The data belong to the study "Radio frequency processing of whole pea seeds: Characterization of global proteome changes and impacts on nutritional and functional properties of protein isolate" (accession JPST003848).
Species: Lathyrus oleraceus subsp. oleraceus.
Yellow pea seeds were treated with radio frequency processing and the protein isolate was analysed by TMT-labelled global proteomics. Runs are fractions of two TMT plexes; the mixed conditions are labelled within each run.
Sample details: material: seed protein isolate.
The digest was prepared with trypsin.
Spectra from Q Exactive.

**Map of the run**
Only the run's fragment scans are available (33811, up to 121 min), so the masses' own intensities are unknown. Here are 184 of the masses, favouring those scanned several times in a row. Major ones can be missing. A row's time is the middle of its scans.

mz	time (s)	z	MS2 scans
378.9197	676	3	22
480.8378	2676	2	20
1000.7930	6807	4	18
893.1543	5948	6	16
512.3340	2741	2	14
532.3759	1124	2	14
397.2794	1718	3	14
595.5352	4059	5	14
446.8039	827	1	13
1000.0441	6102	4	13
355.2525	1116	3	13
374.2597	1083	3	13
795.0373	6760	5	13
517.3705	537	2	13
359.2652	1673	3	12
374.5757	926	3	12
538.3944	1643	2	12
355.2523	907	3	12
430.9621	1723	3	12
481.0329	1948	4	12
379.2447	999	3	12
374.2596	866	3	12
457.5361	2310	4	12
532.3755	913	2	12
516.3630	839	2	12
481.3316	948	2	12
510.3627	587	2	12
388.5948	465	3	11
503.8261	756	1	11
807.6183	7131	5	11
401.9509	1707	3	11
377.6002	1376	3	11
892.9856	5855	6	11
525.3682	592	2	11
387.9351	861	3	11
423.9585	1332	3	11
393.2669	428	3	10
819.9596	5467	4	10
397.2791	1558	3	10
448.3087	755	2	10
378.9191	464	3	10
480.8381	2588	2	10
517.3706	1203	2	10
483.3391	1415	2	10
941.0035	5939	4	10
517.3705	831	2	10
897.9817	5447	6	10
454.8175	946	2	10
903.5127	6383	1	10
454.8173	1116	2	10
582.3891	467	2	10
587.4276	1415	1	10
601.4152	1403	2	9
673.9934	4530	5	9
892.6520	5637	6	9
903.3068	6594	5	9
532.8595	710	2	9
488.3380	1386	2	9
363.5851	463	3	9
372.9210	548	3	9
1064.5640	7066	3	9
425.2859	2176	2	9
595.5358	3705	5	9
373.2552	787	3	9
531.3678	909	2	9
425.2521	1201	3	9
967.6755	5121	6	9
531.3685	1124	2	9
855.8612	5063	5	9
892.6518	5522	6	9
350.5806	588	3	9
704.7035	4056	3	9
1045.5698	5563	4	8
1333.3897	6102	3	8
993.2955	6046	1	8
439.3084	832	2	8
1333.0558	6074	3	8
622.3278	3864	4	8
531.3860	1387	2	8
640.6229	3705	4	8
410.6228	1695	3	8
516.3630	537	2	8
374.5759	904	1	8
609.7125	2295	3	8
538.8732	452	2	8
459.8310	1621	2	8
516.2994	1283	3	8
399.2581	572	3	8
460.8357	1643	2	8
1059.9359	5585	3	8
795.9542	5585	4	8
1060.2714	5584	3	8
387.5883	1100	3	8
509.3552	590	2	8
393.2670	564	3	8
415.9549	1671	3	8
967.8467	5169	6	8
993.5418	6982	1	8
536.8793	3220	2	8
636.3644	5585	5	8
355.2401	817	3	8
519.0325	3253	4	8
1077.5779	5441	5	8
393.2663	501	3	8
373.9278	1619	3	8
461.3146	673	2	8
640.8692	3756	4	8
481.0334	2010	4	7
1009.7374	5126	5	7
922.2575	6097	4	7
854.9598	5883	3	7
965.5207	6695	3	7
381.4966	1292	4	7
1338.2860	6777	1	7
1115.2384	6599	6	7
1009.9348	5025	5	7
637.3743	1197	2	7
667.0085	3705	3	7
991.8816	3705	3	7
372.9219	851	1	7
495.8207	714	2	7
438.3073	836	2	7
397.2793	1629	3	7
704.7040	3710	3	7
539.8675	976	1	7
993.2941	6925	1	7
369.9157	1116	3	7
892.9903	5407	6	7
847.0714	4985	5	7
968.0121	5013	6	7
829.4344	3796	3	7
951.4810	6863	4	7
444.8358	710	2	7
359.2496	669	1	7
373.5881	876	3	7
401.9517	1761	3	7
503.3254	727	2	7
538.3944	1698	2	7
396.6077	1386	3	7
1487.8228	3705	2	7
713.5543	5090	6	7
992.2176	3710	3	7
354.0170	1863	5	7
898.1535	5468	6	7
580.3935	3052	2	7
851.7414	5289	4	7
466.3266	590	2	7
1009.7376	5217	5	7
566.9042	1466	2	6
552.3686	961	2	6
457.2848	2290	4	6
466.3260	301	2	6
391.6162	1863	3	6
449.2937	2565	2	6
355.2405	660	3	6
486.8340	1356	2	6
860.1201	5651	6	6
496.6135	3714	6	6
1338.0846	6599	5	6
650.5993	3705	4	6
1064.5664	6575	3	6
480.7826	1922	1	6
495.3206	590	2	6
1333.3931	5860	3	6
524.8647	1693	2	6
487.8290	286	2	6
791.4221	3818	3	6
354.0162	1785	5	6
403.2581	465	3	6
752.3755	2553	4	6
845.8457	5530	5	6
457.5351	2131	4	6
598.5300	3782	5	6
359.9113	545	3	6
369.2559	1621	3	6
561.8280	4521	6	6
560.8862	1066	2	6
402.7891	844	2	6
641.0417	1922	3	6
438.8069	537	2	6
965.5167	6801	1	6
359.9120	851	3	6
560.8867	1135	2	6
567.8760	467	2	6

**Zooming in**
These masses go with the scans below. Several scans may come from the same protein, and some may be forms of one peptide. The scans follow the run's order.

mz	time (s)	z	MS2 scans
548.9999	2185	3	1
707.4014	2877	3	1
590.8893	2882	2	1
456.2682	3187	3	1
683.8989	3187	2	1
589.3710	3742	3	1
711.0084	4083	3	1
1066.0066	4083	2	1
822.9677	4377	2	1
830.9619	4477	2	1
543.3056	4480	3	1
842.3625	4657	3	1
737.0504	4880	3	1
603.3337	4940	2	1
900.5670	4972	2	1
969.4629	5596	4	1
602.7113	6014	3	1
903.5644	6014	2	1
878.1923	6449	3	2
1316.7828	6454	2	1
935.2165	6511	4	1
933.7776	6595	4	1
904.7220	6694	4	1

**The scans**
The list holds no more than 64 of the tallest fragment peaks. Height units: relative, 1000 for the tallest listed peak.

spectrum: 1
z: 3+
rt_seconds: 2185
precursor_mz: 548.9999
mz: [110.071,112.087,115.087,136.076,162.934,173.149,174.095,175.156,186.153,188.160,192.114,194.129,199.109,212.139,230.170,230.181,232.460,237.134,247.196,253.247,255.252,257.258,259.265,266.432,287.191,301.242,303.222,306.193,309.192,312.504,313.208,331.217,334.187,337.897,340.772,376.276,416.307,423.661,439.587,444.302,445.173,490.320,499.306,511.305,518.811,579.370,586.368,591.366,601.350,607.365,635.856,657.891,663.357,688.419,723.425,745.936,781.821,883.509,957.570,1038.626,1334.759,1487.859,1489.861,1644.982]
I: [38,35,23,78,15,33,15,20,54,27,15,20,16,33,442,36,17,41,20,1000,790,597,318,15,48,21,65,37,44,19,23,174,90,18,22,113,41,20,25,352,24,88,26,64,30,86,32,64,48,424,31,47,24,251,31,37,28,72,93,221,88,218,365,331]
Fragment annotation:
m/z 230.170: intact tag
m/z 607.365: b3
m/z 444.302: b2
m/z 1644.982: precursor
m/z 688.419: y4
m/z 1038.626: y7
m/z 331.217: b1
m/z 376.276: y1
m/z 957.570: b6
m/z 490.320: y2
m/z 579.370: a3
m/z 136.076: imm(Y)
m/z 303.222: a1
m/z 591.366: y3
m/z 511.305: y7-NH3^2
m/z 601.350: y8^2
m/z 657.891: y9^2
m/z 416.307: a2
m/z 112.087: imm(R-NH3)
m/z 518.811: b7-H2O^2
m/z 663.357: PPRPTN internal
First choice: [TMT6plex]-TLYPPRPTNK[TMT6plex]
Posterior probability: 0.99
From: DUF642 domain-containing protein (KIW84_060804, A0A9D5A3A7)

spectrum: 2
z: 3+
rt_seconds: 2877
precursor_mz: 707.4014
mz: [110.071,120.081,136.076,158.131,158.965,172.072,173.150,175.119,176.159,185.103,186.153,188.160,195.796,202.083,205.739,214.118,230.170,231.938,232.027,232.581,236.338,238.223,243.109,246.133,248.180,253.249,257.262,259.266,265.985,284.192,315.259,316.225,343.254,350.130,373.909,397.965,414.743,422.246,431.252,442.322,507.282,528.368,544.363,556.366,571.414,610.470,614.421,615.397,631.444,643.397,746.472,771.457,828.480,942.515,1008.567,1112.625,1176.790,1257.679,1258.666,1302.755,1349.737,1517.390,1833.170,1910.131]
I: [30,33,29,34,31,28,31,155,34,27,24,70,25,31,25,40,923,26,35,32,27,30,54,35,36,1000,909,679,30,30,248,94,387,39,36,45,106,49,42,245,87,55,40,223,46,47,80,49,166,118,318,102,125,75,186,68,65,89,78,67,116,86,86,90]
Fragment annotation:
m/z 230.170: intact tag
m/z 343.254: b1
m/z 746.472: y4
m/z 315.259: a1
m/z 442.322: b2
m/z 556.366: b3
m/z 1008.567: y6
m/z 631.444: y3
m/z 175.119: y1
m/z 828.480: b6
m/z 643.397: b4
m/z 1349.737: y10
m/z 771.457: b5
m/z 316.225: y3^2
m/z 614.421: y3-NH3
m/z 942.515: b7
m/z 1112.625: b9
m/z 528.368: a3
m/z 243.109: GNA internal
m/z 422.246: y5-H2O^2
m/z 431.252: y5^2
m/z 120.081: imm(F)
First choice: [TMT6plex]-IVNSQGNAVFDDK[TMT6plex]VR
Posterior probability: 0.99
From: Cupin type-1 domain-containing protein (KIW84_061704, A0A9D4W4Y0)

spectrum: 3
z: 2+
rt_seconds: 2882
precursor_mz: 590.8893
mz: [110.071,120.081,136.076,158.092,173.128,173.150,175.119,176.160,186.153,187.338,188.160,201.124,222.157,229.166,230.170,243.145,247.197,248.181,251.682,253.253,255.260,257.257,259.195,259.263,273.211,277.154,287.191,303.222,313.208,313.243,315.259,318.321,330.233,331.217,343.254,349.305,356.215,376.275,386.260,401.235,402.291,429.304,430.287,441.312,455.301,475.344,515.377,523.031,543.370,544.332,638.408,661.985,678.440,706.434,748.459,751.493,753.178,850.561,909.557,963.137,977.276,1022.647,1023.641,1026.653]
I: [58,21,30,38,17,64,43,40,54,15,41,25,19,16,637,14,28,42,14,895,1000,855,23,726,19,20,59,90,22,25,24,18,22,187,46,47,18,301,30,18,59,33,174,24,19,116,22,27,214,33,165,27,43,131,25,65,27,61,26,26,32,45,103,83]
Fragment annotation:
m/z 230.170: intact tag
m/z 543.370: b3
m/z 331.217: y2
m/z 430.287: b2
m/z 638.408: y5
m/z 751.493: y6
m/z 850.561: b6
m/z 402.291: a2
m/z 175.119: y1
m/z 158.092: y1-NH3
m/z 313.208: y2-H2O
m/z 515.377: a3
First choice: [TMT6plex]-SLLLPPRR
Posterior probability: 0.90
From: Vesicle-associated protein 4-1 (KIW84_056934, A0A9D5AKC3)

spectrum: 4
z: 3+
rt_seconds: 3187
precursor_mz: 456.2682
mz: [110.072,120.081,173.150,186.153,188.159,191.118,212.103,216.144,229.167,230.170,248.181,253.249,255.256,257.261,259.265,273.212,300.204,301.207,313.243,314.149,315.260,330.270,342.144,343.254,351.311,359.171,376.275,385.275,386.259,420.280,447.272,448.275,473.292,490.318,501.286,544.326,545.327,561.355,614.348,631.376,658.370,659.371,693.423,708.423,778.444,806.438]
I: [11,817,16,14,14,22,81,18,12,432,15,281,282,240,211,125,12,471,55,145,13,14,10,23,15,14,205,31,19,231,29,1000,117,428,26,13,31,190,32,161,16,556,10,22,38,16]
Fragment annotation:
m/z 448.275: b2
m/z 120.081: imm(F)
m/z 659.371: b4
m/z 301.207: b1
m/z 230.170: intact tag
m/z 490.318: y2
m/z 420.280: a2
m/z 376.275: y1
m/z 561.355: y3
m/z 631.376: a4
m/z 273.212: a1
m/z 473.292: y2-NH3
m/z 212.103: PN internal
m/z 778.444: a5
m/z 545.327: b3
m/z 708.423: y4
m/z 806.438: b5
m/z 359.171: FPN internal
m/z 544.326: y3-NH3
First choice: [TMT6plex]-AFPNFANK[TMT6plex]
Posterior probability: 0.99
From: Endochitinase A2 (CHI2, P21226)

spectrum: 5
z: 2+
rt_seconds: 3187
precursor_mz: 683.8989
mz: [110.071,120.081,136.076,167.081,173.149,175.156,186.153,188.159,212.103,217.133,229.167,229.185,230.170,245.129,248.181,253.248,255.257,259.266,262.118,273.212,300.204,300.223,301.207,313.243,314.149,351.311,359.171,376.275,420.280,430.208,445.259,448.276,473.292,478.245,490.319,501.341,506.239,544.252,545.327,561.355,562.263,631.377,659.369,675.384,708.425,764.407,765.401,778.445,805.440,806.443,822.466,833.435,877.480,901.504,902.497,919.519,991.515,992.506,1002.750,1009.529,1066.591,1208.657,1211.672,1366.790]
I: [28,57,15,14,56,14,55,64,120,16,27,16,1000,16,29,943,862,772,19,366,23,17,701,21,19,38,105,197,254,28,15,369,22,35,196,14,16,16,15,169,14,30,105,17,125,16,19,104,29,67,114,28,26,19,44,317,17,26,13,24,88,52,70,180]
The same neutral mass as scan 4, at another charge and at about the same time. Shared peaks include that scan's b2, b3, b4, b5, y1, y2, y3 and y4.
Fragment annotation:
m/z 230.170: intact tag
m/z 301.207: b1
m/z 448.276: b2
m/z 273.212: a1
m/z 919.519: y6
m/z 420.280: a2
m/z 376.275: y1
m/z 490.319: y2
m/z 1366.790: precursor
m/z 561.355: y3
m/z 708.425: y4
m/z 822.466: y5
m/z 359.171: FPN internal
m/z 659.369: b4
m/z 778.445: a5
m/z 1066.591: y7
m/z 806.443: b5
m/z 120.081: imm(F)
m/z 902.497: y6-NH3
m/z 631.377: a4
m/z 805.440: y5-NH3
m/z 430.208: PNFA internal
m/z 877.480: b6
m/z 473.292: y2-NH3
m/z 675.384: precursor-NH3^2
m/z 991.515: b7
m/z 544.252: PNFAN internal
m/z 506.239: FPNF internal
m/z 545.327: b3
First choice: [TMT6plex]-AFPNFANK[TMT6plex]
Posterior probability: 0.99
From: Endochitinase A2 (CHI2, P21226)

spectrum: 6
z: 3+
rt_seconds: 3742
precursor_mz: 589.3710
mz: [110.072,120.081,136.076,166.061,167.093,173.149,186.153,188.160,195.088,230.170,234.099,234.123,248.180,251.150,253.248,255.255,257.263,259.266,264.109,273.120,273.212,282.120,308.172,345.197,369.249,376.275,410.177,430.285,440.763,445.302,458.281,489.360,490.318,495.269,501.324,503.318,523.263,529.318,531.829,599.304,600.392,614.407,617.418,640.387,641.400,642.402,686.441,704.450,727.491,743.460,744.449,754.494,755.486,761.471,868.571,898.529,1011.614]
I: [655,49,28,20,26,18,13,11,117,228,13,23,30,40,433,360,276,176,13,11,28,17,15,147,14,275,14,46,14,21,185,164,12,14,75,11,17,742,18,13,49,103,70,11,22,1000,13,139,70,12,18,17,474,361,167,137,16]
Fragment annotation:
m/z 642.402: b4
m/z 529.318: b3
m/z 110.072: imm(H)
m/z 755.486: b5
m/z 761.471: y5
m/z 376.275: y1
m/z 230.170: intact tag
m/z 458.281: b2
m/z 868.571: b6
m/z 489.360: y2
m/z 345.197: b1
m/z 704.450: y4
m/z 898.529: y6
m/z 195.088: HG internal
m/z 614.407: a4
m/z 501.324: a3
m/z 727.491: a5
m/z 617.418: y3
m/z 600.392: y3-NH3
m/z 430.285: a2
m/z 251.150: LH internal
m/z 167.093: HG-CO internal
m/z 531.829: b8^2
m/z 744.449: y5-NH3
m/z 282.120: HGS internal
m/z 1011.614: y7
m/z 308.172: LHG internal
m/z 440.763: y6-H2O^2
m/z 410.177: HGSQ internal
m/z 686.441: y4-H2O
m/z 264.109: HGS-H2O internal
m/z 743.460: y5-H2O
m/z 503.318: b7^2
m/z 273.120: GSQ internal
First choice: [TMT6plex]-DLALILHGSQLK[TMT6plex]
Posterior probability: 0.99
From: Isocitrate dehydrogenase [NADP] (KIW84_021451, A0A9D4YBP9)

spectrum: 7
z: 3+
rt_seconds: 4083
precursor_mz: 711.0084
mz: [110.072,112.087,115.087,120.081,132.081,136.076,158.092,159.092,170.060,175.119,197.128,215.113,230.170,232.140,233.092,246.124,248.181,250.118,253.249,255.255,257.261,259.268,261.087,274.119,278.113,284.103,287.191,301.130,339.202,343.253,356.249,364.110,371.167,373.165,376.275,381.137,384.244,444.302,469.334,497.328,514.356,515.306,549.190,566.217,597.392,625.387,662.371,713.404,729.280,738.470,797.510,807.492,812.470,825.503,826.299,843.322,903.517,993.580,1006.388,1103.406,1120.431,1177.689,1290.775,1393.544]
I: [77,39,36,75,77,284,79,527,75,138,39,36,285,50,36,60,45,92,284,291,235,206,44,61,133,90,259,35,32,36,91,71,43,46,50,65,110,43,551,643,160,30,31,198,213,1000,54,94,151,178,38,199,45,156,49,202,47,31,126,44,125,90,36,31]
Fragment annotation:
m/z 625.387: b4
m/z 497.328: b3
m/z 469.334: a3
m/z 159.092: imm(W)
m/z 230.170: intact tag
m/z 136.076: imm(Y)
m/z 287.191: b1
m/z 597.392: a4
m/z 843.322: y7
m/z 807.492: b6-H2O
m/z 566.217: y5
m/z 738.470: b5
m/z 825.503: b6
m/z 729.280: y6
m/z 175.119: y1
m/z 278.113: NY internal
m/z 1006.388: y8
m/z 1120.431: y9
m/z 384.244: b2
m/z 250.118: NY-CO internal
m/z 356.249: a2
m/z 158.092: y1-NH3
m/z 364.110: y3-NH3
m/z 381.137: y3
m/z 274.119: SW internal
m/z 246.124: SW-CO internal
m/z 232.140: y2
m/z 826.299: y7-NH3
m/z 1103.406: y9-NH3
m/z 112.087: imm(R-NH3)
m/z 797.510: a6
m/z 215.113: y2-NH3
m/z 301.130: WN internal
m/z 339.202: PIQ internal
m/z 993.580: b7-H2O
m/z 1393.544: y11
m/z 549.190: y5-NH3
First choice: [+229.1629]-GPIQISWNYNYGQC[+45.9877]GR
Posterior probability: 0.90
From: Endochitinase A2 (CHI2, P21226)

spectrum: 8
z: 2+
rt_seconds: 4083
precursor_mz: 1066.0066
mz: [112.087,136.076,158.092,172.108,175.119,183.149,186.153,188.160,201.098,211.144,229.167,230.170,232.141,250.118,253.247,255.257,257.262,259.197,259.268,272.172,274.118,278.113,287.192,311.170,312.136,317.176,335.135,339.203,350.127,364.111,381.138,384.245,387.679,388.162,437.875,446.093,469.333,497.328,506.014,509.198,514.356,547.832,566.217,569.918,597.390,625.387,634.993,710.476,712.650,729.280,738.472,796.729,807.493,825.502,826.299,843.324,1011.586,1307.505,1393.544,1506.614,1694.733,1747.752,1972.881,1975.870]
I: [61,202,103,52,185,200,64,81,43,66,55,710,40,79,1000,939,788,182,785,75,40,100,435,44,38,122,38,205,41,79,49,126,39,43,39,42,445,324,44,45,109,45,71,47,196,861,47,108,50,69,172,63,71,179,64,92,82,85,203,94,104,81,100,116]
Same neutral mass as scan 7, in a different charge state and at about the same time. The peaks in common include scan 7's b6, y1, y2, y3, y5, y6, y7 and y11.
Fragment annotation:
m/z 625.387: b4
m/z 230.170: intact tag
m/z 469.333: a3
m/z 287.192: b1
m/z 497.328: b3
m/z 339.203: PIQ internal
m/z 1393.544: y11
m/z 136.076: imm(Y)
m/z 597.390: a4
m/z 175.119: y1
m/z 259.197: a1
m/z 825.502: b6
m/z 738.472: b5
m/z 384.245: b2
m/z 710.476: a5
m/z 158.092: y1-NH3
m/z 1506.614: y12
m/z 843.324: y7
m/z 1011.586: b7
m/z 364.111: y3-NH3
m/z 566.217: y5
m/z 807.493: b6-H2O
m/z 729.280: y6
m/z 826.299: y7-NH3
m/z 112.087: imm(R-NH3)
m/z 381.138: y3
m/z 509.198: y4
m/z 388.162: SWN internal
m/z 232.141: y2
m/z 335.135: NYG internal
First choice: [+229.1629]-GPIQISWNYNYGQC[+45.9877]GR
Posterior probability: 0.90
From: Endochitinase A2 (CHI2, P21226)

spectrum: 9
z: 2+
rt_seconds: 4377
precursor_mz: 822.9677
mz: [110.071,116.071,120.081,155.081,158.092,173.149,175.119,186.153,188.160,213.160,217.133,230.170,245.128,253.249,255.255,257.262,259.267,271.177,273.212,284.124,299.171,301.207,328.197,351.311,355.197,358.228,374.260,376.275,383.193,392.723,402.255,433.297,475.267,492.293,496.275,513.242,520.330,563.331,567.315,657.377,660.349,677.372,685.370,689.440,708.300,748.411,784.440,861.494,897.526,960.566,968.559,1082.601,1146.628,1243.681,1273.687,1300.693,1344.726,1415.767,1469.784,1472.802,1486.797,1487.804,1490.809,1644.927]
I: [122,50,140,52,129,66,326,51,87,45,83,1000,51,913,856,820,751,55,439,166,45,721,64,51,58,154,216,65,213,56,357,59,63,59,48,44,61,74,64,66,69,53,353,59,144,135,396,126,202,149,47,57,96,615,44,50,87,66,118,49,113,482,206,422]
Fragment annotation:
m/z 230.170: intact tag
m/z 301.207: b1
m/z 1243.681: y12
m/z 273.212: a1
m/z 1644.927: precursor
m/z 784.440: b6
m/z 402.255: b2
m/z 685.370: b5
m/z 175.119: y1
m/z 374.260: a2
m/z 383.193: PGEV internal
m/z 897.526: b7
m/z 284.124: PGE internal
m/z 960.566: y9
m/z 120.081: imm(F)
m/z 748.411: y7
m/z 158.092: y1-NH3
m/z 861.494: y8
m/z 1146.628: y11
m/z 1344.726: y13
m/z 563.331: y5
m/z 660.349: y6-NH3
m/z 657.377: a5
m/z 328.197: y3-NH3
m/z 567.315: PGEVLA internal
m/z 475.267: y4-NH3
m/z 492.293: y4
m/z 1082.601: b9
m/z 271.177: y2-NH3
m/z 677.372: y6
m/z 496.275: PGEVL internal
m/z 968.559: b8
m/z 299.171: LAN internal
First choice: [TMT6plex]-ATPGEVLANAFGLR
Posterior probability: 0.99
From: Cupin type-1 domain-containing protein (KIW84_061704, A0A9D4W4Y0)

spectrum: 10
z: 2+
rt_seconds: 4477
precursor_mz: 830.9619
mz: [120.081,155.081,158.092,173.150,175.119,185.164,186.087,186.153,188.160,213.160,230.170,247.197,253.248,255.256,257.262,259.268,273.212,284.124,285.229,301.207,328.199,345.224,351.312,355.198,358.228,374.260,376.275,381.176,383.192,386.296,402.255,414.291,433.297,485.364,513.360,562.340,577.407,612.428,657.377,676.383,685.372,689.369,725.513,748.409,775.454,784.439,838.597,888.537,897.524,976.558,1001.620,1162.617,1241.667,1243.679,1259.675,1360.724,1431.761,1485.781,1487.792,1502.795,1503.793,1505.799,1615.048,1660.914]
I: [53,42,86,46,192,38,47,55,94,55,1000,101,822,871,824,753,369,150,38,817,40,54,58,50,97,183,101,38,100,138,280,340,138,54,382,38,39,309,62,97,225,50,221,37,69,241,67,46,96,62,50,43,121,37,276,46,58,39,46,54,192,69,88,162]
Fragment annotation: none
First choice: unassigned

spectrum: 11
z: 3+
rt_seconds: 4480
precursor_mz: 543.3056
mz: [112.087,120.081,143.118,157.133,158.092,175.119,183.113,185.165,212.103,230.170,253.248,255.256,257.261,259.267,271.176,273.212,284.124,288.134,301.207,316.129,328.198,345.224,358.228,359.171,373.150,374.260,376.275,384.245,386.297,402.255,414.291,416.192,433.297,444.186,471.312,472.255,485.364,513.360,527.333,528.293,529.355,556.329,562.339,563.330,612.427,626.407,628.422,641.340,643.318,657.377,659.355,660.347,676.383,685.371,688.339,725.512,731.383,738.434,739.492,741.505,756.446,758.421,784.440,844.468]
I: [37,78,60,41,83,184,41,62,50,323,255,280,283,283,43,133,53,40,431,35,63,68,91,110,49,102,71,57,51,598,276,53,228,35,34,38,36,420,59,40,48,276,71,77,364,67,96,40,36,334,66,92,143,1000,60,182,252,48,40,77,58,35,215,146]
Against scan 9, the neutral mass is about 17.03 Da lighter. Shared peaks include scan 9's b1, b2, b5, b6, y1 and y5. Moved by the same mass: that scan's y6 to 660.347, y7 to 731.383, y8 to 844.468.
Fragment annotation:
m/z 685.371: b5
m/z 402.255: b2
m/z 301.207: b1
m/z 657.377: a5
m/z 230.170: intact tag
m/z 556.329: b4
m/z 731.383: y7
m/z 784.440: b6
m/z 175.119: y1
m/z 844.468: y8
m/z 273.212: a1
m/z 374.260: a2
m/z 660.347: y6
m/z 158.092: y1-NH3
m/z 120.081: imm(F)
m/z 563.330: y5
m/z 345.224: y3
m/z 328.198: y3-NH3
m/z 756.446: a6
m/z 384.245: b2-H2O
m/z 284.124: PGE internal
m/z 373.150: N[Ammonia-loss]AFG internal
m/z 271.176: y2-NH3
m/z 112.087: imm(R-NH3)
m/z 643.318: y6-NH3
m/z 316.129: N[Ammonia-loss]AF internal
m/z 471.312: a3
First choice: [TMT6plex]-ATPGEVLAN[Ammonia-loss]AFGLR
Posterior probability: 0.75
From: Cupin type-1 domain-containing protein (KIW84_061704, A0A9D4W4Y0), if the peptide is right

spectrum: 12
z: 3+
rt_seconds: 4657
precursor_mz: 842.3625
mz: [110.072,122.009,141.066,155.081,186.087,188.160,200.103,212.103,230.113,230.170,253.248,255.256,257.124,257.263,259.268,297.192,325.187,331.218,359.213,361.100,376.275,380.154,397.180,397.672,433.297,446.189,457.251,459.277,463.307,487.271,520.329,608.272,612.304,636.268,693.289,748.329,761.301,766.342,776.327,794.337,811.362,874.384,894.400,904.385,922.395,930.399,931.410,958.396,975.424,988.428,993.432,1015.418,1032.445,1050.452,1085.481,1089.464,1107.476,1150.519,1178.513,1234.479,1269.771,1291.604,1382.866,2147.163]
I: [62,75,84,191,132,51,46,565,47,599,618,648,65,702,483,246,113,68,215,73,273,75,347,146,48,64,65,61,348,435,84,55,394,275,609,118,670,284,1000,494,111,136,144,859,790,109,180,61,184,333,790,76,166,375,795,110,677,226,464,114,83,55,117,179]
Fragment annotation:
m/z 776.327: b5-H2O
m/z 904.385: b6-H2O
m/z 1085.481: y8
m/z 922.395: b6
m/z 993.432: b7
m/z 1107.476: b9
m/z 761.301: y4
m/z 693.289: b4
m/z 230.170: intact tag
m/z 212.103: PGG internal
m/z 794.337: b5
m/z 1178.513: b10
m/z 487.271: b2
m/z 612.304: y3
m/z 1050.452: b8
m/z 463.307: y2
m/z 988.428: y7
m/z 766.342: a5
m/z 636.268: b3
m/z 376.275: y1
m/z 1150.519: a10
m/z 359.213: b1
m/z 155.081: PG internal
m/z 975.424: b7-H2O
m/z 931.410: y6
m/z 1032.445: b8-H2O
m/z 894.400: a6
m/z 874.384: y5
m/z 186.087: AGG internal
m/z 1234.479: y9
m/z 325.187: PGGL internal
m/z 1089.464: b9-H2O
m/z 361.100: C[+45.9877]PGG internal
m/z 331.218: a1
m/z 257.124: QAG internal
m/z 459.277: a2
m/z 608.272: a3
m/z 1291.604: b11
m/z 230.113: TQ internal
m/z 200.103: QA internal
First choice: [+229.1629]-EQC[+45.9877]GTQAGGALC[+45.9877]PGGLC[+45.9877]C[+45.9877]SK[+229.1629]
Posterior probability: 0.90
From: Endochitinase A2 (CHI2, P21226)

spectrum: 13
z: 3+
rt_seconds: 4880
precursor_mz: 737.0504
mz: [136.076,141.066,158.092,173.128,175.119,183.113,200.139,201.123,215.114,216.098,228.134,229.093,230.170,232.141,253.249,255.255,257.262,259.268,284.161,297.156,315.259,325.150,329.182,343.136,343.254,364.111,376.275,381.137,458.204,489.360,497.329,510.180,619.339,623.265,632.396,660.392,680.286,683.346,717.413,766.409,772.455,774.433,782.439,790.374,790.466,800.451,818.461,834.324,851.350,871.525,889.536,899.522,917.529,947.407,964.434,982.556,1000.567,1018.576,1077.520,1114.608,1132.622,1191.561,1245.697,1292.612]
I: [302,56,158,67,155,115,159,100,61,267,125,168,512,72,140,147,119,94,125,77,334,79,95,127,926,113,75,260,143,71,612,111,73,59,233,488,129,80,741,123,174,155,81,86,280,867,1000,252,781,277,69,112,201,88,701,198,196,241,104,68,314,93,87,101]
Fragment annotation:
m/z 818.461: b6
m/z 343.254: b1
m/z 800.451: b6-H2O
m/z 851.350: y8
m/z 717.413: b5
m/z 964.434: y9
m/z 497.329: b3
m/z 230.170: intact tag
m/z 660.392: b4
m/z 315.259: a1
m/z 1132.622: b9
m/z 136.076: imm(Y)
m/z 790.466: a6
m/z 216.098: TN internal
m/z 381.137: y3
m/z 834.324: y8-NH3
m/z 1018.576: b8
m/z 632.396: a4
m/z 917.529: b7
m/z 1000.567: b8-H2O
m/z 229.093: NGG internal
m/z 200.139: NI-CO internal
m/z 158.092: y1-NH3
m/z 175.119: y1
m/z 680.286: y6
m/z 228.134: NI internal
m/z 183.113: TV-H2O internal
m/z 364.111: y3-NH3
m/z 899.522: b7-H2O
m/z 510.180: y4
m/z 1077.520: y10
m/z 1292.612: y12
m/z 201.123: TV internal
m/z 329.182: TNI internal
m/z 1191.561: y11
m/z 947.407: y9-NH3
m/z 1245.697: b10
m/z 232.141: y2
m/z 889.536: a7
m/z 1114.608: b9-H2O
m/z 173.128: TV-CO internal
m/z 215.114: y2-NH3
m/z 623.265: y5
First choice: [+229.1629]-LPGYGTVTNIINGGLEC[+45.9877]GR
Posterior probability: 0.90
From: Endochitinase A2 (CHI2, P21226)

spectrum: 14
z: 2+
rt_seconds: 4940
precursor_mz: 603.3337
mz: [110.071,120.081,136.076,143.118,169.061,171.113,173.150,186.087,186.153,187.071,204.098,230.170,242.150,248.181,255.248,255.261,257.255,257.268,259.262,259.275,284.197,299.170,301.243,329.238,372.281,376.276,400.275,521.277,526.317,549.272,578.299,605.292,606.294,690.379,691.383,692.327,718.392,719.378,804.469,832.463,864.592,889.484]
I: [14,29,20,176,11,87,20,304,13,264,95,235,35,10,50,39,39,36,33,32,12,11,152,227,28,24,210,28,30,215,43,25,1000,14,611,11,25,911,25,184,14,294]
Fragment annotation:
m/z 606.294: b4
m/z 719.378: b5
m/z 691.383: a5
m/z 186.087: y2-H2O
m/z 889.484: b7
m/z 187.071: y2-NH3
m/z 230.170: intact tag
m/z 329.238: b1
m/z 549.272: b3
m/z 400.275: b2
m/z 832.463: b6
m/z 143.118: GI-CO internal
m/z 301.243: a1
m/z 204.098: y2
m/z 171.113: GI internal
m/z 578.299: a4
m/z 242.150: LQ internal
m/z 372.281: a2
m/z 521.277: a3
m/z 804.469: a6
m/z 284.197: GII internal
m/z 299.170: y3-H2O
First choice: [+229.1629]-VAC[+45.9877]GIIGLQG
Posterior probability: 0.90
From: Superoxide dismutase [Cu-Zn] (SODCC, Q02610)

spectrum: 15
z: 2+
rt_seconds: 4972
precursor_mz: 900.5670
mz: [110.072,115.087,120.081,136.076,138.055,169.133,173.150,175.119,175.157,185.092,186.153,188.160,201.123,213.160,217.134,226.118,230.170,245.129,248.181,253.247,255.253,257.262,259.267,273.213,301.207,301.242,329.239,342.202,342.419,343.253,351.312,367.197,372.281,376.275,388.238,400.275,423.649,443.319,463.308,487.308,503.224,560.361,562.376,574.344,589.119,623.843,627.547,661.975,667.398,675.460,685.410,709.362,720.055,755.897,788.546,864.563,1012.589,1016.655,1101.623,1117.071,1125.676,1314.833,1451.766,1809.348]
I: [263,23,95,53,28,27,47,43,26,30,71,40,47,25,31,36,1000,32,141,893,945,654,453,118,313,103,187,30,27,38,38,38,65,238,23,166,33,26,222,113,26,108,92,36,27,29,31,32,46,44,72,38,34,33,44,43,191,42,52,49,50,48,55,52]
Fragment annotation:
m/z 230.170: intact tag
m/z 301.207: b1
m/z 376.275: y1
m/z 463.308: y2
m/z 1012.589: b8
m/z 400.275: b2
m/z 273.213: a1
m/z 487.308: b3
m/z 562.376: y3
m/z 685.410: b5
m/z 372.281: a2
m/z 1125.676: b9
m/z 667.398: b5-H2O
m/z 788.546: y5
m/z 675.460: y4
m/z 1016.655: y7
m/z 342.202: LDL internal
First choice: [TMT6plex]-AVSPTVLDLLVSK[TMT6plex]
Posterior probability: 0.99
From: EF-hand domain-containing protein (KIW84_063504, A0A9D4W9P4)

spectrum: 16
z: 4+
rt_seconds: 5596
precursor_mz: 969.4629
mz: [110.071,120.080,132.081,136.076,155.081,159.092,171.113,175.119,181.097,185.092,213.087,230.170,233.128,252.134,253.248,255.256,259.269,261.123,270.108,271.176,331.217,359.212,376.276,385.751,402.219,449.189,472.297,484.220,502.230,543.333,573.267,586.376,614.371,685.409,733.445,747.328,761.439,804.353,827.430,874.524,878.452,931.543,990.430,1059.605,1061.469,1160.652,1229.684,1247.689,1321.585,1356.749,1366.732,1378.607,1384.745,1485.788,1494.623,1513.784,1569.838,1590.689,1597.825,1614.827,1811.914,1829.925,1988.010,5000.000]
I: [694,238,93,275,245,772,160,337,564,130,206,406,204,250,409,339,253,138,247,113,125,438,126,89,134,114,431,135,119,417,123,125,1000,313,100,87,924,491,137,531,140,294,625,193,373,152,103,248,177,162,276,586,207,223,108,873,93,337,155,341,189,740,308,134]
Fragment annotation:
m/z 614.371: b4
m/z 761.439: b5
m/z 1513.784: b12
m/z 159.092: imm(W)
m/z 1829.925: b16
m/z 110.071: imm(H)
m/z 990.430: y7
m/z 1378.607: y11
m/z 874.524: b6
m/z 804.353: y6
m/z 359.212: b1
m/z 472.297: b2
m/z 543.333: b3
m/z 230.170: intact tag
m/z 1061.469: y8
m/z 1614.827: b13
m/z 175.119: y1
m/z 1590.689: y13
m/z 931.543: b7
m/z 1366.732: b11-H2O
m/z 136.076: imm(Y)
m/z 1247.689: b10
m/z 270.108: PDG internal
m/z 155.081: GP internal
m/z 120.080: imm(F)
m/z 1485.788: a12
m/z 1384.745: b11
m/z 213.087: PD internal
m/z 233.128: PY-CO internal
m/z 1059.605: b8
m/z 1811.914: b16-H2O
m/z 1321.585: y10
m/z 1356.749: a11
m/z 171.113: LG internal
m/z 1160.652: b9
m/z 261.123: PY internal
m/z 185.092: PD-CO internal
m/z 331.217: a1
m/z 586.376: a4
m/z 271.176: y2-NH3
m/z 733.445: a5
m/z 747.328: y5
First choice: [+229.1629]-EIAAFLGQTSHETTGGWPTAPDGPYAWGYC[+45.9877]FLR
Posterior probability: 0.90
From: Endochitinase A2 (CHI2, P21226)

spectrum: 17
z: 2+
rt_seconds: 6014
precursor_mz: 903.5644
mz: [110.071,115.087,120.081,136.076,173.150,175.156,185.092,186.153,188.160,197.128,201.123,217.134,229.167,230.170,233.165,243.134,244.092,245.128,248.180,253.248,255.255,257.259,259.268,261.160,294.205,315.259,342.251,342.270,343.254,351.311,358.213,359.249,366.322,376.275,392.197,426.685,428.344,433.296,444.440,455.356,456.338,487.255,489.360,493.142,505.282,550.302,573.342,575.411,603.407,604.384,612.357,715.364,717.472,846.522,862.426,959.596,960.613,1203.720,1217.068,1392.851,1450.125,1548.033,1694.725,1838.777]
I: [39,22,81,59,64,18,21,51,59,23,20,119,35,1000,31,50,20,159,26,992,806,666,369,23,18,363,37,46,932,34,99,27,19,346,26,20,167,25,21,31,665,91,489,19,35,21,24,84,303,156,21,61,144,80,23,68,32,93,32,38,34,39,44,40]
Fragment annotation:
m/z 230.170: intact tag
m/z 343.254: b1
m/z 456.338: b2
m/z 489.360: y2
m/z 315.259: a1
m/z 376.275: y1
m/z 603.407: b3
m/z 428.344: a2
m/z 245.128: FP internal
m/z 604.384: y3
m/z 717.472: y4
m/z 217.134: FP-CO internal
m/z 358.213: IFP internal
m/z 1203.720: y8
m/z 487.255: PFLE internal
m/z 575.411: a3
m/z 120.081: imm(F)
m/z 959.596: y6
m/z 715.364: PFLELD internal
m/z 243.134: LE internal
m/z 505.282: IFPF internal
m/z 960.613: b6
m/z 233.165: IF-CO internal
m/z 359.249: y1-NH3
m/z 392.197: FPF internal
m/z 261.160: IF internal
First choice: [TMT6plex]-LIFPFLELDIK[TMT6plex]
Posterior probability: 0.99
From: Isocitrate dehydrogenase [NADP] (KIW84_021451, A0A9D4YBP9)

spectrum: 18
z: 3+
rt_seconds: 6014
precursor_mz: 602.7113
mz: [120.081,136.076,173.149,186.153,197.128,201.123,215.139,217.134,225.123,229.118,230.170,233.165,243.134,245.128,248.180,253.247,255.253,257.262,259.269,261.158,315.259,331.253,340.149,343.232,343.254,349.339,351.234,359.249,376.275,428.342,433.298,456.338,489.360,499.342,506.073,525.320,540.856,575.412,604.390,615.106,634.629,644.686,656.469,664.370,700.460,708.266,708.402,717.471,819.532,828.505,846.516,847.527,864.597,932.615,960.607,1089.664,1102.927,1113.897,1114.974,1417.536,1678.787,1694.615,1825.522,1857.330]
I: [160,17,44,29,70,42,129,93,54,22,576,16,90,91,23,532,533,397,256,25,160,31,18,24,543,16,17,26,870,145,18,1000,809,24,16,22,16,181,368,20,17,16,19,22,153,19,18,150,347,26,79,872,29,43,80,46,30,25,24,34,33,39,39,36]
The same neutral mass as scan 17, at another charge and at about the same time. The peaks in common include that scan's b1, b2, b6, y1, y2, y3 and y4.
Fragment annotation:
m/z 456.338: b2
m/z 847.527: b5
m/z 376.275: y1
m/z 489.360: y2
m/z 230.170: intact tag
m/z 343.254: b1
m/z 604.390: y3
m/z 819.532: a5
m/z 575.412: a3
m/z 315.259: a1
m/z 120.081: imm(F)
m/z 700.460: b4
m/z 717.471: y4
m/z 428.342: a2
m/z 215.139: LE-CO internal
m/z 217.134: FP-CO internal
m/z 245.128: FP internal
m/z 243.134: LE internal
m/z 960.607: b6
m/z 846.516: y5
m/z 225.123: LE-H2O internal
m/z 1089.664: b7
m/z 932.615: a6
m/z 201.123: LD-CO internal
m/z 359.249: y1-NH3
m/z 828.505: y5-H2O
m/z 261.158: IF internal
m/z 229.118: LD internal
m/z 233.165: IF-CO internal
First choice: [TMT6plex]-LIFPFLELDIK[TMT6plex]
Posterior probability: 0.99
From: Isocitrate dehydrogenase [NADP] (KIW84_021451, A0A9D4YBP9)

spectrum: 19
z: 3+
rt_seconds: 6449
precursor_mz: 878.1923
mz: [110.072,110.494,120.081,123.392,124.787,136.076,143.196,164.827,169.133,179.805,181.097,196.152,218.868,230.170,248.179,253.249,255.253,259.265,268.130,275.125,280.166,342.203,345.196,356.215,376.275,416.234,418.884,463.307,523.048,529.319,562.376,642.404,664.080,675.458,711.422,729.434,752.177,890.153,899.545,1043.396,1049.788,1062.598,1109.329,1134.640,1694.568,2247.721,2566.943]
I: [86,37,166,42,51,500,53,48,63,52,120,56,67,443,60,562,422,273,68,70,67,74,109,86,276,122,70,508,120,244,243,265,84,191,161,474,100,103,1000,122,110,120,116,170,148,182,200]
Against scan 15, this peptide measures about 832.44 Da heavier. The peaks in common include that scan's y1, y2, y3 and y4.
Fragment annotation:
m/z 899.545: b7
m/z 463.307: y2
m/z 136.076: imm(Y)
m/z 729.434: b5
m/z 230.170: intact tag
m/z 376.275: y1
m/z 642.404: b4
m/z 529.319: b3
m/z 562.376: y3
m/z 675.458: y4
m/z 711.422: b5-H2O
m/z 416.234: b2
m/z 1062.598: b8
m/z 345.196: b1
m/z 342.203: LDL internal
First choice: [TMT6plex]-DALLSLGYAVSPTVLDLLVSK[TMT6plex]
Posterior probability: 0.99
From: EF-hand domain-containing protein (KIW84_063504, A0A9D4W9P4)

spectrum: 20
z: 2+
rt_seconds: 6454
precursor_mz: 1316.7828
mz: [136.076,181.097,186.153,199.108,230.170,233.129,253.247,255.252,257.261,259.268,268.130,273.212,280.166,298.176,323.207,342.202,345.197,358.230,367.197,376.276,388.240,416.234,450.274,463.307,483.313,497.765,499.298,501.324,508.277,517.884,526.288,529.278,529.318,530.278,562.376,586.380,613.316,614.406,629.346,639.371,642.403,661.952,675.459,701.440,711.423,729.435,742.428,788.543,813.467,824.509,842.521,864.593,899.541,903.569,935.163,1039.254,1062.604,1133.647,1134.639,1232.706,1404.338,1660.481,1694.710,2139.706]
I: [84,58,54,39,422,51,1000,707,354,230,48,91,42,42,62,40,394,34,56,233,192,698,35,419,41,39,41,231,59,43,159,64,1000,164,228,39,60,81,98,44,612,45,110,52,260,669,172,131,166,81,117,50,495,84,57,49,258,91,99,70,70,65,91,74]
Same neutral mass as scan 19, at another charge and at about the same time. The peaks in common include that scan's b4, b5, b7, b8, y1, y2, y3 and y4.
Fragment annotation:
m/z 529.318: b3
m/z 416.234: b2
m/z 729.435: b5
m/z 642.403: b4
m/z 899.541: b7
m/z 230.170: intact tag
m/z 463.307: y2
m/z 345.197: b1
m/z 711.423: b5-H2O
m/z 1062.604: b8
m/z 376.276: y1
m/z 501.324: a3
m/z 562.376: y3
m/z 388.240: a2
m/z 526.288: PTVLD internal
m/z 788.543: y5
m/z 842.521: b6
m/z 675.459: y4
m/z 1133.647: b9
m/z 903.569: y6
m/z 136.076: imm(Y)
m/z 614.406: a4
m/z 824.509: b6-H2O
m/z 1232.706: b10
m/z 181.097: PT-H2O internal
m/z 701.440: a5
m/z 639.371: PTVLDL internal
m/z 298.176: PTV internal
m/z 280.166: PTV-H2O internal
m/z 342.202: LDL internal
m/z 199.108: PT internal
First choice: [TMT6plex]-DALLSLGYAVSPTVLDLLVSK[TMT6plex]
Posterior probability: 0.99
From: EF-hand domain-containing protein (KIW84_063504, A0A9D4W9P4)

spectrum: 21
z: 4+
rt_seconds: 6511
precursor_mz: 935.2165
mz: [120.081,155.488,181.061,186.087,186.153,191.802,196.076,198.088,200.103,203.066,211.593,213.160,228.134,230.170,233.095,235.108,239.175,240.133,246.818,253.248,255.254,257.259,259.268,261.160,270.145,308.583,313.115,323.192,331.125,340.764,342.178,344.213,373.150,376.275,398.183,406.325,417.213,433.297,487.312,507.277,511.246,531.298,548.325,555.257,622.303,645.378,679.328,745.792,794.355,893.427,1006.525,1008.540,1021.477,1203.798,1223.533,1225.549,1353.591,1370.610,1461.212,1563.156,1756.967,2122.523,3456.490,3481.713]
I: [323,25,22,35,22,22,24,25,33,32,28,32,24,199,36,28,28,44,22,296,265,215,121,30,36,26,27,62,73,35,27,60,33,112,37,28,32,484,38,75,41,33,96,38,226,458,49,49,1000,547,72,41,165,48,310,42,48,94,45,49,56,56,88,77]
Fragment annotation:
m/z 794.355: b5
m/z 893.427: b6
m/z 433.297: y2
m/z 645.378: y4
m/z 120.081: imm(F)
m/z 1223.533: b9
m/z 622.303: b3
m/z 230.170: intact tag
m/z 1021.477: b7
m/z 376.275: y1
m/z 548.325: y3
m/z 1370.610: b10
m/z 507.277: b2
m/z 331.125: QSD internal
m/z 1006.525: y7
m/z 323.192: y4^2
m/z 344.213: b1
m/z 679.328: b4
m/z 1353.591: b10-NH3
m/z 233.095: MT internal
m/z 186.087: QG internal
m/z 531.298: y3-NH3
m/z 200.103: AQ internal
m/z 213.160: VL internal
m/z 203.066: SD internal
m/z 261.160: FL internal
m/z 313.115: QSD-H2O internal
m/z 228.134: VQ internal
First choice: [+229.1629]-NYDGDVQSDFLAQGFGSLGLMTSVLVC[+45.9877]PDGK[+229.1629]
Posterior probability: 0.90
From: Isocitrate dehydrogenase [NADP] (KIW84_021451, A0A9D4YBP9)

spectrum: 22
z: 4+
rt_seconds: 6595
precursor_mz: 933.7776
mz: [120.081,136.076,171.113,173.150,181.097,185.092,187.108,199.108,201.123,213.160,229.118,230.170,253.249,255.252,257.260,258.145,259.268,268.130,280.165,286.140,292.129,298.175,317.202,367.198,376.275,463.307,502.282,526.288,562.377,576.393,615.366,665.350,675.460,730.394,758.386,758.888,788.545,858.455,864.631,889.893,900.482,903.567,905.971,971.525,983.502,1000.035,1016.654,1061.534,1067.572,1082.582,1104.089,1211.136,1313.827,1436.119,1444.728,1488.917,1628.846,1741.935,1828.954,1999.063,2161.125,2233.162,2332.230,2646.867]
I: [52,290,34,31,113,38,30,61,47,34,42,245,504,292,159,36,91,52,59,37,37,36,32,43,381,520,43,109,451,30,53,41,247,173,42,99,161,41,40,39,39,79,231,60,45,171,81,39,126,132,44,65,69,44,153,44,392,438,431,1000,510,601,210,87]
Compared with scan 19, this peptide measures about 1099.53 Da heavier. Shared peaks include that scan's y1, y2, y3 and y4. Shifted by that mass: that scan's b1 to 1444.728 (b11 here), b3 to 1628.846 (b13 here), b4 to 1741.935 (b14 here), b5 to 1828.954 (b15 here), b7 to 1999.063 (b17 here).
Fragment annotation:
m/z 1999.063: b17
m/z 2233.162: b19
m/z 463.307: y2
m/z 562.377: y3
m/z 1741.935: b14
m/z 1828.954: b15
m/z 1628.846: b13
m/z 376.275: y1
m/z 136.076: imm(Y)
m/z 675.460: y4
m/z 230.170: intact tag
m/z 905.971: b15-H2O^2
m/z 2332.230: b20
m/z 730.394: b5
m/z 1000.035: b17^2
m/z 788.545: y5
m/z 1444.728: b11
m/z 181.097: PT-H2O internal
m/z 526.288: PTVLD internal
m/z 1016.654: y7
m/z 903.567: y6
m/z 1313.827: y10
m/z 199.108: PT internal
m/z 971.525: b16^2
m/z 280.165: PTV-H2O internal
m/z 615.366: b4
m/z 268.130: SPT-H2O internal
m/z 201.123: LS internal
m/z 502.282: b3
m/z 758.386: b12^2
m/z 229.118: ID internal
m/z 665.350: b10^2
m/z 185.092: SP internal
m/z 286.140: SPT internal
m/z 292.129: GYA internal
m/z 258.145: SLG internal
m/z 298.175: PTV internal
m/z 171.113: LG internal
m/z 213.160: VL internal
m/z 317.202: b1
m/z 187.108: VS internal
First choice: [TMT6plex]-SGQIDSNELRDALLSLGYAVSPTVLDLLVSK[TMT6plex]
Posterior probability: 0.99
From: EF-hand domain-containing protein (KIW84_063504, A0A9D4W9P4)

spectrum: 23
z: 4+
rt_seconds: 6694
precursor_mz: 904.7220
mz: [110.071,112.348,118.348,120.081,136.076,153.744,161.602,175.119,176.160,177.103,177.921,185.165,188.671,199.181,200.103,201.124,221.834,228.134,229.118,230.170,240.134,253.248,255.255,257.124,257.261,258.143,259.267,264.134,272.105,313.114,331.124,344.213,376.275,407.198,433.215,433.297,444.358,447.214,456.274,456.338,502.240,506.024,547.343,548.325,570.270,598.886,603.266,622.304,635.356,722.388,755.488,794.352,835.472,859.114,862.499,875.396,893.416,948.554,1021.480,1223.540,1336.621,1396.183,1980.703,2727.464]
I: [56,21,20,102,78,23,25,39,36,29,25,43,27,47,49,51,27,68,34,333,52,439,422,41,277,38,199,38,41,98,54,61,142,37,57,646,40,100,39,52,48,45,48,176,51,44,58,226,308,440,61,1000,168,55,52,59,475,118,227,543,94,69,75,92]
Fragment annotation:
m/z 794.352: b5
m/z 433.297: y2
m/z 1223.540: b9
m/z 893.416: b6
m/z 722.388: y5
m/z 230.170: intact tag
m/z 635.356: y4
m/z 1021.480: b7
m/z 622.304: b3
m/z 548.325: y3
m/z 835.472: y6
m/z 376.275: y1
m/z 948.554: y7
m/z 120.081: imm(F)
m/z 313.114: QSD-H2O internal
m/z 1336.621: b10
m/z 136.076: imm(Y)
m/z 228.134: VQ internal
m/z 344.213: b1
m/z 331.124: QSD internal
m/z 240.134: GSL-H2O internal
m/z 201.124: SL internal
m/z 200.103: AQ internal
m/z 257.124: AQG internal
m/z 258.143: GSL internal
m/z 229.118: DL internal
First choice: [TMT6plex]-NYDGDVQSDLLAQGFGSLGLMASVLLSSDGK[TMT6plex]
Posterior probability: 0.90
From: a variant or close relative of Isocitrate dehydrogenase [NADP] (KIW84_021451, A0A9D4YBP9)

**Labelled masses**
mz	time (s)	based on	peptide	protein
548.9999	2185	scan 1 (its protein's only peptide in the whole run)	[TMT6plex]-TLYPPRPTNK[TMT6plex]	DUF642 domain-containing protein (A0A9D5A3A7) (rests on one peptide)
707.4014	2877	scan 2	[TMT6plex]-IVNSQGNAVFDDK[TMT6plex]VR	Cupin type-1 domain-containing protein (A0A9D4W4Y0)
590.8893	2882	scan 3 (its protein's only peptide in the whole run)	[TMT6plex]-SLLLPPRR	Vesicle-associated protein 4-1 (A0A9D5AKC3) (rests on one peptide)
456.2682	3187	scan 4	[TMT6plex]-AFPNFANK[TMT6plex]	CHI2
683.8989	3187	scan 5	[TMT6plex]-AFPNFANK[TMT6plex]	CHI2
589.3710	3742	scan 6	[TMT6plex]-DLALILHGSQLK[TMT6plex]	Isocitrate dehydrogenase [NADP] (A0A9D4YBP9)
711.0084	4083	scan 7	[+229.1629]-GPIQISWNYNYGQC[+45.9877]GR	CHI2
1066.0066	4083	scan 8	[+229.1629]-GPIQISWNYNYGQC[+45.9877]GR	CHI2
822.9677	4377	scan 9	[TMT6plex]-ATPGEVLANAFGLR	Cupin type-1 domain-containing protein (A0A9D4W4Y0)
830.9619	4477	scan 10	not assigned	-
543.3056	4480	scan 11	[TMT6plex]-ATPGEVLAN[Ammonia-loss]AFGLR (uncertain)	Cupin type-1 domain-containing protein (A0A9D4W4Y0), if the peptide is right
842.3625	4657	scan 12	[+229.1629]-EQC[+45.9877]GTQAGGALC[+45.9877]PGGLC[+45.9877]C[+45.9877]SK[+229.1629]	CHI2
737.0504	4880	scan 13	[+229.1629]-LPGYGTVTNIINGGLEC[+45.9877]GR	CHI2
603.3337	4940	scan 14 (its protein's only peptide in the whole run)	[+229.1629]-VAC[+45.9877]GIIGLQG	SODCC (rests on one peptide)
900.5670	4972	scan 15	[TMT6plex]-AVSPTVLDLLVSK[TMT6plex]	EF-hand domain-containing protein (A0A9D4W9P4)
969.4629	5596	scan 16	[+229.1629]-EIAAFLGQTSHETTGGWPTAPDGPYAWGYC[+45.9877]FLR	CHI2
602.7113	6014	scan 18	[TMT6plex]-LIFPFLELDIK[TMT6plex]	Isocitrate dehydrogenase [NADP] (A0A9D4YBP9)
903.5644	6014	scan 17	[TMT6plex]-LIFPFLELDIK[TMT6plex]	Isocitrate dehydrogenase [NADP] (A0A9D4YBP9)
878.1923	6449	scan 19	[TMT6plex]-DALLSLGYAVSPTVLDLLVSK[TMT6plex]	EF-hand domain-containing protein (A0A9D4W9P4)
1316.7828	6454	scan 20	[TMT6plex]-DALLSLGYAVSPTVLDLLVSK[TMT6plex]	EF-hand domain-containing protein (A0A9D4W9P4)
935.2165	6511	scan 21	[+229.1629]-NYDGDVQSDFLAQGFGSLGLMTSVLVC[+45.9877]PDGK[+229.1629]	Isocitrate dehydrogenase [NADP] (A0A9D4YBP9)
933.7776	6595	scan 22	[TMT6plex]-SGQIDSNELRDALLSLGYAVSPTVLDLLVSK[TMT6plex]	EF-hand domain-containing protein (A0A9D4W9P4)
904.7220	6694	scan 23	[TMT6plex]-NYDGDVQSDLLAQGFGSLGLMASVLLSSDGK[TMT6plex]	a variant or close relative of Isocitrate dehydrogenase [NADP] (A0A9D4YBP9)

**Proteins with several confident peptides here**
- Scans 2 and 9: 2 peptides of Cupin type-1 domain-containing protein (KIW84_061704, A0A9D4W4Y0). These scans cover residues 478-492 and 537-550 of its 572 residues. Scan 11 may belong here too.
- Scans 4, 5, 7, 8, 12, 13 and 16: 5 peptides of Endochitinase A2 (CHI2, P21226). These scans cover residues 21-40, 106-113, 122-154, 180-195 and 253-271 of its 324 residues.
- Scans 6, 17, 18, 21 and 23: 4 peptides of Isocitrate dehydrogenase [NADP] (KIW84_021451, A0A9D4YBP9) or of its close relatives.
- Scans 15, 19, 20 and 22: 3 peptides of EF-hand domain-containing protein (KIW84_063504, A0A9D4W9P4). These scans cover residues 222-252 of its 310 residues.